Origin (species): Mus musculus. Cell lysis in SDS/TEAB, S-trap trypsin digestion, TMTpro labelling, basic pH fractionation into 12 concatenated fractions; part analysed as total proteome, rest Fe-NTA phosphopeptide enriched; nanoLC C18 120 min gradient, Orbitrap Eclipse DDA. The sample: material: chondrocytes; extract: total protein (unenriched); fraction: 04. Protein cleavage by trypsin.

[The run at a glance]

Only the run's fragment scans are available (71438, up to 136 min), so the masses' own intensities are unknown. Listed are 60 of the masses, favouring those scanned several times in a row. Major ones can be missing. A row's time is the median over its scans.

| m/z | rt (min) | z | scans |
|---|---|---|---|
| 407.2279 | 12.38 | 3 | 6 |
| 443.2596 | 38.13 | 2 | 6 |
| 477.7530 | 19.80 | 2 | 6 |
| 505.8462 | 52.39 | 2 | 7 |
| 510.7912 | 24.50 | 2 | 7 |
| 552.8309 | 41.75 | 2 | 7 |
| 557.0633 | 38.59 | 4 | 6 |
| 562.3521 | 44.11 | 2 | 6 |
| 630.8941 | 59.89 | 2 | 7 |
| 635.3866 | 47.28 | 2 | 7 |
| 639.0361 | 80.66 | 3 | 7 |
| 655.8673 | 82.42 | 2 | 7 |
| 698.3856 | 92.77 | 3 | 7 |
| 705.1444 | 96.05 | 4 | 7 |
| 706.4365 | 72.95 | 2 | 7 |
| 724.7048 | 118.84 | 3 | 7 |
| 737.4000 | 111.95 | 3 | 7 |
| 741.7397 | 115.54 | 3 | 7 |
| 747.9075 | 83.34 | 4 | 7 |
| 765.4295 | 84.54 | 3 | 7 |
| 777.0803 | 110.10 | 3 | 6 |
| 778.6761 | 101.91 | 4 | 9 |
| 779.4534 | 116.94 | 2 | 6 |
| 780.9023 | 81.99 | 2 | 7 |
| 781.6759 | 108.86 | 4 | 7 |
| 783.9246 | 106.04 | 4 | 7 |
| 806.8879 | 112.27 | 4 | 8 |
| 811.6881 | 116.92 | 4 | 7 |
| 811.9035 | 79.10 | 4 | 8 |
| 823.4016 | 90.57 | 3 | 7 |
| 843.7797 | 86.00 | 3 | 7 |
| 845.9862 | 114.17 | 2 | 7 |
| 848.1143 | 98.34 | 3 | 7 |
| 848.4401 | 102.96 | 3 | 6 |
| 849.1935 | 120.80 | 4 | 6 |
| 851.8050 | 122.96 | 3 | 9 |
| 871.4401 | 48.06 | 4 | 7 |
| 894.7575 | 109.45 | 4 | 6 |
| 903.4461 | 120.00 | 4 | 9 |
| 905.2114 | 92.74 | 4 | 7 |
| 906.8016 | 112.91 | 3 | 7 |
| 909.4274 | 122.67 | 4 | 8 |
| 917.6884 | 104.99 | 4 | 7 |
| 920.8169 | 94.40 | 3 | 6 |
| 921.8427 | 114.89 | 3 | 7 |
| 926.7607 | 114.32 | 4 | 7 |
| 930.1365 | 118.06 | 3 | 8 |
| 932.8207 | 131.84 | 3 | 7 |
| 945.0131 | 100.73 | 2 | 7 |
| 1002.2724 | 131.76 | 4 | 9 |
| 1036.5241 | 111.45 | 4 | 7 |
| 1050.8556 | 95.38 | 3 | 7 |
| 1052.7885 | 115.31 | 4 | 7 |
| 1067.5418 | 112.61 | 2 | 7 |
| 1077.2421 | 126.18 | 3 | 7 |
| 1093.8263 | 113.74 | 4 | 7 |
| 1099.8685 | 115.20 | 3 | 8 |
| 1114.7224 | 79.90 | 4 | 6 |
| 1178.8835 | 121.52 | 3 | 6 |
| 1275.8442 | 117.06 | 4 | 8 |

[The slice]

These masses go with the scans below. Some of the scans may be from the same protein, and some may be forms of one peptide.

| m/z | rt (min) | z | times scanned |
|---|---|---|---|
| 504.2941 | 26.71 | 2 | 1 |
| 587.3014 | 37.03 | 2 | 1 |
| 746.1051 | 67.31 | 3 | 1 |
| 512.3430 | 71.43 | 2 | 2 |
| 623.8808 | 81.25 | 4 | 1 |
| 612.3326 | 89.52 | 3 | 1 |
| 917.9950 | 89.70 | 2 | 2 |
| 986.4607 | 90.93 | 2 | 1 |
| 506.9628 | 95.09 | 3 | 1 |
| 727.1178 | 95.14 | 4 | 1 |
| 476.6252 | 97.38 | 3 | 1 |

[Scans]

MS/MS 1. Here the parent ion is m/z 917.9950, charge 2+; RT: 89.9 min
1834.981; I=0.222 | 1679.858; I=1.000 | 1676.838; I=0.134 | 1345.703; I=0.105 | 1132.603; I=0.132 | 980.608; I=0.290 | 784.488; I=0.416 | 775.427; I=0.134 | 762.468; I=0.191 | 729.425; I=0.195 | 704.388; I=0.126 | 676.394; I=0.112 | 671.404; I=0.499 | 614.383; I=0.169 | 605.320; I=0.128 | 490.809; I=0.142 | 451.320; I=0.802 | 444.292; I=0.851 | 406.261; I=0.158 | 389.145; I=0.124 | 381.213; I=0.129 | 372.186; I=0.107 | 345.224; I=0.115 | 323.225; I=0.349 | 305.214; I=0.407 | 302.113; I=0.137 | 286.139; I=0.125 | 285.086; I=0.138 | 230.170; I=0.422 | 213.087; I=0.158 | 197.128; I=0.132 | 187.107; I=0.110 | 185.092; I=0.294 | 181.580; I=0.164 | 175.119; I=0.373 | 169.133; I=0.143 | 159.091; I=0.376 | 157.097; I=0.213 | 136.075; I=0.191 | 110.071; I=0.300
Fragment annotation: 175.119 y1, 305.214 whole tag, 345.224 y3, 444.292 y4, 605.320 b3, 676.394 a4, 704.388 b4, 729.425 y7, 775.427 b5, 1834.981 prec
Peptide call: [TMTpro]-GENVATTEVADVLGR
Confidence in the match: 99%
Protein: Long-chain fatty acid transport protein 6 (Slc27a6, E9Q9W4)

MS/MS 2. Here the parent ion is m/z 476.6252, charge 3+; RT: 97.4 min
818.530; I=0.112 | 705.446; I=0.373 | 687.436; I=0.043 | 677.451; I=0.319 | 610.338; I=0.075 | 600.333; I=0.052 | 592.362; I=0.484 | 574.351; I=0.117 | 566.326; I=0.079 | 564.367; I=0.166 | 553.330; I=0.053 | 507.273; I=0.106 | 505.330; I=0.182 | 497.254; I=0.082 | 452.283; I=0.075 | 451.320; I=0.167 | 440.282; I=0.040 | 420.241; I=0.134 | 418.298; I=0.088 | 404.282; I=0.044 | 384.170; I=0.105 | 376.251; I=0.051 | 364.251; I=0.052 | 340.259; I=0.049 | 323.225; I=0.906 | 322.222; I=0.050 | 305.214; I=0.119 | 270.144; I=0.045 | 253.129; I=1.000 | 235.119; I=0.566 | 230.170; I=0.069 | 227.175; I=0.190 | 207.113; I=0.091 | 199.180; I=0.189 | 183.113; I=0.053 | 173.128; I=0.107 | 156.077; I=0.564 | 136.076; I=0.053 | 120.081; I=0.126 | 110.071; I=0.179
Fragment annotation: 110.071 imm(H), 156.077 y1, 199.180 internal-LI-CO, 227.175 internal-LI, 235.119 y2-H2O, 253.129 y2, 305.214 whole tag, 340.259 internal-LII, 384.170 y3, 418.298 b1, 497.254 y4, 505.330 b2, 564.367 a3, 574.351 b3-H2O, 592.362 b3, 610.338 y5, 677.451 a4, 687.436 b4-H2O, 705.446 b4, 818.530 b5
Peptide call: [TMTpro]-LSSLIILMPH
Confidence in the match: 99%
Protein: Serpin H1 (Serpinh1, P19324)

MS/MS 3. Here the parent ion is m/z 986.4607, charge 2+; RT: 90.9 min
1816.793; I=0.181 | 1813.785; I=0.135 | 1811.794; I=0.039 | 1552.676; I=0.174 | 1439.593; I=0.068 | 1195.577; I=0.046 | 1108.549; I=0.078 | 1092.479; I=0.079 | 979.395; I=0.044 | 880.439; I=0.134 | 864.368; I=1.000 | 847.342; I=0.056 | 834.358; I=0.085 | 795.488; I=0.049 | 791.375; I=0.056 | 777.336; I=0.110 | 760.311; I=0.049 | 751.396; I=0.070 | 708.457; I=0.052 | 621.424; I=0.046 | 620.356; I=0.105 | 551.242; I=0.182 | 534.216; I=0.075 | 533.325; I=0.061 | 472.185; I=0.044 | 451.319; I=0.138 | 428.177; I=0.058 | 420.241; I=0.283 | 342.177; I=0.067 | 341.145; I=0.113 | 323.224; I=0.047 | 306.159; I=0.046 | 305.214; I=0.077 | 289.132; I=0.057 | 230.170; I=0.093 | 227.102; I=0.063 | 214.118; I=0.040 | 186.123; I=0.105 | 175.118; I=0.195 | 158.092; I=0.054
Fragment annotation: 158.092 y1-NH3, 175.118 y1, 227.102 internal-PE, 289.132 y2-NH3, 305.214 whole tag, 306.159 y2, 341.145 internal-PEN, 420.241 b1, 428.177 internal-SPEN, 472.185 internal-PENM, 533.325 b2, 534.216 y4-NH3, 551.242 y4, 620.356 b3, 751.396 b4, 760.311 y6-NH3, 777.336 y6, 847.342 y7-NH3, 864.368 y7, 880.439 b5, 979.395 y8, 1092.479 y9, 1108.549 b7, 1195.577 b8, 1439.593 y12, 1552.676 y13
Peptide call: [TMTpro]-DISMEIDSPENMMR
Confidence in the match: 99%
Protein: Coiled-coil domain-containing protein 6 (Ccdc6, D3YZP9)

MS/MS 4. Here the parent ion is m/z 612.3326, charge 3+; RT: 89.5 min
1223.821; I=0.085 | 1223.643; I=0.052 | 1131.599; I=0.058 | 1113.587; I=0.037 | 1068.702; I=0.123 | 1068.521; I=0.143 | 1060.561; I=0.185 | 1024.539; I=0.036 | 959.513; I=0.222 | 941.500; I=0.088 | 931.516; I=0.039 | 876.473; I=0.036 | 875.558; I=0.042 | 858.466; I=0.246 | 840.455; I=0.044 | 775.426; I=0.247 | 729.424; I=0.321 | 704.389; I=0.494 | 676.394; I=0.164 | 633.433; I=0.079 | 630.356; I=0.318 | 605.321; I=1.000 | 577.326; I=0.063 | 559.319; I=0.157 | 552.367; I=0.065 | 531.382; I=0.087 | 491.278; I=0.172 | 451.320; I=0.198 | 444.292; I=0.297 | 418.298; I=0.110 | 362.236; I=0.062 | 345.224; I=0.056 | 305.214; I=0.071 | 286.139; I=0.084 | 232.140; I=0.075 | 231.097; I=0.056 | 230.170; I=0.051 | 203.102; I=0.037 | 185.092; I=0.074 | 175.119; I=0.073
Same neutral mass as scan 1, at another charge and at about the same time. Shared peaks include that scan's b3, b4, b5, y1, y3, y4 and y7.
Fragment annotation: 175.119 y1, 185.092 internal-TT-H2O, 203.102 internal-TT, 231.097 internal-TE, 232.140 y2, 286.139 internal-VAD, 305.214 whole tag, 345.224 y3, 362.236 b1, 444.292 y4, 491.278 b2, 559.319 y5, 577.326 a3, 605.321 b3, 630.356 y6, 676.394 a4, 704.389 b4, 729.424 y7, 775.426 b5, 840.455 y8-H2O, 858.466 y8, 876.473 b6, 941.500 y9-H2O, 959.513 y9, 1060.561 y10, 1113.587 y11-H2O, 1131.599 y11
Peptide call: [TMTpro]-GENVATTEVADVLGR
Confidence in the match: 99%
Protein: Long-chain fatty acid transport protein 6 (Slc27a6, E9Q9W4)

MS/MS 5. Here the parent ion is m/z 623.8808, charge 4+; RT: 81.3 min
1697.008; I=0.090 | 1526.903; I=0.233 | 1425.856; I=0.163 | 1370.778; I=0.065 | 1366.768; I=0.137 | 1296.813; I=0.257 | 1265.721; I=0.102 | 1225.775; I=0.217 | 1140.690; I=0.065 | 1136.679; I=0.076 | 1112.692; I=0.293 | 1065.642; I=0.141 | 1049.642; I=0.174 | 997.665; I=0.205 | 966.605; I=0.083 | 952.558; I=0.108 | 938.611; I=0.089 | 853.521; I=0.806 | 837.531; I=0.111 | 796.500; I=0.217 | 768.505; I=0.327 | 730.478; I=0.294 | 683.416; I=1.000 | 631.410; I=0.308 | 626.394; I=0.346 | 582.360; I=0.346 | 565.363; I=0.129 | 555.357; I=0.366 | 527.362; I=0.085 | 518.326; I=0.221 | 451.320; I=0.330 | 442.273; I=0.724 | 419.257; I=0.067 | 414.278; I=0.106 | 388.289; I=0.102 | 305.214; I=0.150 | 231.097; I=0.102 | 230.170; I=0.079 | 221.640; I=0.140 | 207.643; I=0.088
Fragment annotation: 221.640 b1^2+, 231.097 internal-TE, 305.214 whole tag, 414.278 a1, 442.273 b1, 451.320 y1, 527.362 a2, 555.357 b2, 565.363 y2, 626.394 b3, 683.416 b4, 768.505 a5, 796.500 b5, 853.521 b6, 938.611 a7, 966.605 b7, 997.665 y3, 1049.642 b8-H2O, 1112.692 y4, 1225.775 y5, 1296.813 y6, 1425.856 y7, 1526.903 y8, 1697.008 y10
Peptide call: [TMTpro]-HLAGLGLTEAIDK[TMTpro]NK[TMTpro]
Confidence in the match: 99%
Protein: Serpin H1 (Serpinh1, P19324)

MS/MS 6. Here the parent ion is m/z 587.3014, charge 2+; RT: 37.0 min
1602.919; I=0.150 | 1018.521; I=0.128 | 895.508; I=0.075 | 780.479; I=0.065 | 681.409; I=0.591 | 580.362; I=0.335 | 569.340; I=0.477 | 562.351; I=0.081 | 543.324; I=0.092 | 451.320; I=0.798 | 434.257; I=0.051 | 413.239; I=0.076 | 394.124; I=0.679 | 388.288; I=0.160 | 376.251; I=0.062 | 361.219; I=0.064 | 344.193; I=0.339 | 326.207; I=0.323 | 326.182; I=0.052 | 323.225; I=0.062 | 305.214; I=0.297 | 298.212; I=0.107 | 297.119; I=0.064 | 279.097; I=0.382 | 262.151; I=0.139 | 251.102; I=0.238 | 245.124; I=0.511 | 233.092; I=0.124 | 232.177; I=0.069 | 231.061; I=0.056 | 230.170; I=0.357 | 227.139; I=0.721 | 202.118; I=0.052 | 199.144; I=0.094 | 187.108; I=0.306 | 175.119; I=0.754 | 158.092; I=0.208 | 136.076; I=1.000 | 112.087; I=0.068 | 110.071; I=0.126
Fragment annotation: nothing assigned
Peptide call: unidentified

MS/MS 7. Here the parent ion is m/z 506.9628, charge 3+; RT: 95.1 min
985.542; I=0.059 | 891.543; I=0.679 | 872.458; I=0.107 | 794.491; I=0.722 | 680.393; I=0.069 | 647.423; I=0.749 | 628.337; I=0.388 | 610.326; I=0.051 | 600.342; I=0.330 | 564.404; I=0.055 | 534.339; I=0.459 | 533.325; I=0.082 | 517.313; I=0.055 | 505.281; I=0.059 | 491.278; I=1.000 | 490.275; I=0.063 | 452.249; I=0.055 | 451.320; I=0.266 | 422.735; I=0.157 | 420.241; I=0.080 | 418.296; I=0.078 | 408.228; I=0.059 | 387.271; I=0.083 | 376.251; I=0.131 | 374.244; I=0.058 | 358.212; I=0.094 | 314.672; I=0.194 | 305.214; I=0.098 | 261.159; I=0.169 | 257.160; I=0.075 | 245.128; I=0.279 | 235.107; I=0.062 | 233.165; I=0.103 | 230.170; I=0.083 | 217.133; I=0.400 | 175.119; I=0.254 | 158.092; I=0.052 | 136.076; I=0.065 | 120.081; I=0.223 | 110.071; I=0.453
Fragment annotation: 110.071 imm(H), 120.081 imm(F), 158.092 y1-NH3, 175.119 y1, 217.133 internal-PF-CO, 233.165 internal-FI-CO, 245.128 internal-PF, 257.160 y2-NH3, 261.159 internal-FI, 305.214 whole tag, 314.672 b3^2+, 358.212 internal-PFI, 374.244 internal-IFL, 376.251 b1, 387.271 y3, 408.228 internal-FIF, 491.278 b2, 505.281 internal-PFIF, 517.313 y4-NH3, 534.339 y4, 600.342 a3, 610.326 b3-H2O, 628.337 b3, 647.423 y5, 794.491 y6, 872.458 b5, 891.543 y7, 985.542 b6
Peptide call: [TMTpro]-ADHPFIFLVR
Confidence in the match: 99%
Protein: Serpin H1 (Serpinh1, P19324)

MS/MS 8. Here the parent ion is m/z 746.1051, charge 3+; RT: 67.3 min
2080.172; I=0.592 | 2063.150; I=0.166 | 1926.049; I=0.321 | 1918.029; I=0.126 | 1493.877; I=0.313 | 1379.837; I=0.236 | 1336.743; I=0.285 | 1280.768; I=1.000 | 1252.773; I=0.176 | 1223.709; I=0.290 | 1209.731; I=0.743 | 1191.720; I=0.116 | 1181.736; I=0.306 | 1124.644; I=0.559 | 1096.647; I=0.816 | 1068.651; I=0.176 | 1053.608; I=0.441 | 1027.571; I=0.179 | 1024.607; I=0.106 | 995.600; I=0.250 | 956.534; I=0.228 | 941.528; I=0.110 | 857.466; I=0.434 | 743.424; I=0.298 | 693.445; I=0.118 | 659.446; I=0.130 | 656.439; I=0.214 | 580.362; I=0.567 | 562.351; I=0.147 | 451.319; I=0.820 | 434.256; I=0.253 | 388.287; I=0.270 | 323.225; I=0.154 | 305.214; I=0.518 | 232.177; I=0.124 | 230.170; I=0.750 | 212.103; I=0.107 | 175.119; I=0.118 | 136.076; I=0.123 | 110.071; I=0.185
Fragment annotation: 136.076 imm(Y), 305.214 whole tag, 434.256 b1, 451.319 y1, 562.351 y2-H2O, 580.362 y2, 743.424 y3, 857.466 y4, 956.534 y5, 995.600 b3, 1027.571 y6, 1068.651 a4, 1096.647 b4, 1181.736 a5, 1191.720 b5-H2O, 1209.731 b5, 1252.773 a6, 1280.768 b6, 1379.837 b7, 1493.877 b8
Peptide call: [TMTpro]-EK[TMTpro]ETLAVNYEK[TMTpro]
Confidence in the match: 99%
Protein: Coiled-coil domain-containing protein 6 (Ccdc6, D3YZP9)

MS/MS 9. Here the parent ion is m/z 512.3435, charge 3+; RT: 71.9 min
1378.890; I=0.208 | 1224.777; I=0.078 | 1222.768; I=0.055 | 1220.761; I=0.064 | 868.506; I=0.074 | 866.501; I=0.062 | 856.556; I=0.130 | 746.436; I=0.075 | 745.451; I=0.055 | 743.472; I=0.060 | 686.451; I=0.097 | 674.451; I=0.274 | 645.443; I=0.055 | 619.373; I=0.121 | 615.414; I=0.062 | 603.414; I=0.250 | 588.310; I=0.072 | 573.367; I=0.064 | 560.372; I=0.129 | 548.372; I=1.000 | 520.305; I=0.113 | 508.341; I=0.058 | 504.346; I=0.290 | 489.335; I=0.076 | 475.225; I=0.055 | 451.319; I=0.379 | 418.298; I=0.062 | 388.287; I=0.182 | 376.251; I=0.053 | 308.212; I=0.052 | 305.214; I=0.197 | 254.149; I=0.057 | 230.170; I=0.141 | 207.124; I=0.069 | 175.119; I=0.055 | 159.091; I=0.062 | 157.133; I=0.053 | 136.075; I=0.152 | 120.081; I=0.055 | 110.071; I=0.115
Fragment annotation: 305.214 whole tag, 451.319 y1, 504.346 b2, 548.372 y2, 603.414 b3, 674.451 b4, 856.556 b6-H2O
Peptide call: K[TMTpro]AVAISLPK[TMTpro]
Confidence in the match: 75%
Other contenders: [TMTpro]-KAVAISLPK[TMTpro] (5%)
Positional isomers that this scan does not fully resolve.
Protein: Serpin H1 (Serpinh1, P19324)

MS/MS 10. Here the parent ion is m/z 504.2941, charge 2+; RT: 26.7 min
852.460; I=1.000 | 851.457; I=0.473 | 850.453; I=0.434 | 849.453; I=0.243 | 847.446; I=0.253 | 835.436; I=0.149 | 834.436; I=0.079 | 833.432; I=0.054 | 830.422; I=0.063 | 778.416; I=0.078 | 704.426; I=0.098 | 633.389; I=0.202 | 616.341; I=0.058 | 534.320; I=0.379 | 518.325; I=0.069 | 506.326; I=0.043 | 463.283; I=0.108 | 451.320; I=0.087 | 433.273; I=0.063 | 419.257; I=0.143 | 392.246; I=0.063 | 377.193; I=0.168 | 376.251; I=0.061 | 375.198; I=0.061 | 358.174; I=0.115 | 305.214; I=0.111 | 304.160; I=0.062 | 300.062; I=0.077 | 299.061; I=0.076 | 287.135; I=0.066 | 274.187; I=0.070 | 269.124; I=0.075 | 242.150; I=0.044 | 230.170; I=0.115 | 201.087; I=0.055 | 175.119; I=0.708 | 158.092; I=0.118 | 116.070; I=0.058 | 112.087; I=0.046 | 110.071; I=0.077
Fragment annotation: 112.087 imm(R-NH3), 158.092 y1-NH3, 175.119 y1, 242.150 internal-AAV, 287.135 y2-NH3, 304.160 y2, 305.214 whole tag, 358.174 y3-NH3, 375.198 y3, 392.246 b1, 463.283 b2, 506.326 a3, 534.320 b3, 616.341 y6, 633.389 b4, 704.426 b5
Peptide call: [TMTpro]-SAAVAER
Confidence in the match: 99%
Protein: E3 ubiquitin-protein ligase TRIM47 (Trim47, Q8C0E3)

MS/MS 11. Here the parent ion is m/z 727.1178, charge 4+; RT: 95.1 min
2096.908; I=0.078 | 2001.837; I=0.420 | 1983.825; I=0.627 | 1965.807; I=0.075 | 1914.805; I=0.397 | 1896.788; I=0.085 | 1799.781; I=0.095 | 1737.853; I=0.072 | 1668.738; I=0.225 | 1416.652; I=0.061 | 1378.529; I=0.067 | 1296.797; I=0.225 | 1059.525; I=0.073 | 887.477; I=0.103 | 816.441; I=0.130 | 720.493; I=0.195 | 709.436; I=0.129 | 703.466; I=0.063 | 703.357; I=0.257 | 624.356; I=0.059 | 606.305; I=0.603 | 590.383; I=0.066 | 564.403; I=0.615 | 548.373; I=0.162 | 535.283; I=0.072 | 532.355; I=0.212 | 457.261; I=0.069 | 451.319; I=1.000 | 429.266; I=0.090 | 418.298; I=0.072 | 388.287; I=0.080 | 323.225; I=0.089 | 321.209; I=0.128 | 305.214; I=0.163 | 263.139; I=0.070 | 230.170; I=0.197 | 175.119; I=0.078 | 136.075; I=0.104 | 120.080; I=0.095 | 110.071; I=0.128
Fragment annotation: 110.071 imm(H), 305.214 whole tag, 451.319 y1, 564.403 y2, 606.305 b3, 703.357 b4, 703.466 y4-NH3, 720.493 y4, 816.441 b5, 887.477 b6, 1059.525 b8, 1416.652 b11, 1668.738 b13, 1799.781 b14, 1896.788 b15-H2O, 1914.805 b15, 1983.825 b16-H2O, 2001.837 b16, 2096.908 b17-H2O
Peptide call: [TMTpro]-GEDPLAGDQNDHDMDSIAGVLK[TMTpro]
Confidence in the match: 99%
Protein: SLIT-ROBO Rho GTPase-activating protein 2 (Srgap2, Q91Z67)

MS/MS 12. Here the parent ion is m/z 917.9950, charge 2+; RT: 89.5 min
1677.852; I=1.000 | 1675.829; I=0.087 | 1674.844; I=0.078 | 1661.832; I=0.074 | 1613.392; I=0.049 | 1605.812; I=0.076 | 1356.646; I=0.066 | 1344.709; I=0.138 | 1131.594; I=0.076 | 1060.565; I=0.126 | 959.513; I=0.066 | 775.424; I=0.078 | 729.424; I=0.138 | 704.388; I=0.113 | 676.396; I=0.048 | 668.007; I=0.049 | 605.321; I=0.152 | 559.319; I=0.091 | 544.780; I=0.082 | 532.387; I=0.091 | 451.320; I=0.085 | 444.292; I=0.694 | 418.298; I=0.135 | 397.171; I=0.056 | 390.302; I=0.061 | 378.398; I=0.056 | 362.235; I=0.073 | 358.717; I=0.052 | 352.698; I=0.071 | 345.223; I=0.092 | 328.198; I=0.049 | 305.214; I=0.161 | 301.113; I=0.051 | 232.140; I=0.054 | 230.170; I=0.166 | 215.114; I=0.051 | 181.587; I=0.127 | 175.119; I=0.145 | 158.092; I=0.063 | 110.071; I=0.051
The same precursor as scan 1 and at about the same time. Recurring here: that scan's b3, b4, b5, y1, y3, y4 and y7.
Fragment annotation: 158.092 y1-NH3, 175.119 y1, 215.114 y2-NH3, 232.140 y2, 305.214 whole tag, 328.198 y3-NH3, 345.223 y3, 362.235 b1, 444.292 y4, 559.319 y5, 605.321 b3, 676.396 a4, 704.388 b4, 729.424 y7, 775.424 b5, 959.513 y9, 1060.565 y10, 1131.594 y11, 1344.709 y13
Peptide call: [TMTpro]-GENVATTEVADVLGR
Confidence in the match: 99%
Protein: Long-chain fatty acid transport protein 6 (Slc27a6, E9Q9W4)

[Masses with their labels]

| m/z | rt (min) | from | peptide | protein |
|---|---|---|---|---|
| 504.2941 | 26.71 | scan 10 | [TMTpro]-SAAVAER | Trim47 |
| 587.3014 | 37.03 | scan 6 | no label | - |
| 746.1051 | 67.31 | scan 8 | [TMTpro]-EK[TMTpro]ETLAVNYEK[TMTpro] | Ccdc6 |
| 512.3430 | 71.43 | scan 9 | K[TMTpro]AVAISLPK[TMTpro] (site uncertain) | Serpinh1 |
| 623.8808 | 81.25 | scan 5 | [TMTpro]-HLAGLGLTEAIDK[TMTpro]NK[TMTpro] | Serpinh1 |
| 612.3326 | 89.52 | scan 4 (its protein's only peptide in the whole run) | [TMTpro]-GENVATTEVADVLGR | Slc27a6 (rests on one peptide) |
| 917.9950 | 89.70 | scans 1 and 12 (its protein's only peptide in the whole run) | [TMTpro]-GENVATTEVADVLGR | Slc27a6 (rests on one peptide) |
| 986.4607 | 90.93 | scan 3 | [TMTpro]-DISMEIDSPENMMR | Ccdc6 |
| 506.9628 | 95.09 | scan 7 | [TMTpro]-ADHPFIFLVR | Serpinh1 |
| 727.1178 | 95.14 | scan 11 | [TMTpro]-GEDPLAGDQNDHDMDSIAGVLK[TMTpro] | Srgap2 |
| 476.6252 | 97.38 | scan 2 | [TMTpro]-LSSLIILMPH | Serpinh1 |

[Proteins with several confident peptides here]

- Scans 2, 5, 7 and 9: 4 peptides of Serpin H1 (Serpinh1, P19324). These scans cover residues 263-272, 299-307, 319-333 and 383-392 of its 417 residues.
- Scans 3 and 8: 2 peptides of Coiled-coil domain-containing protein 6 (Ccdc6, D3YZP9). These scans cover residues 119-129 and 240-253 of its 469 residues.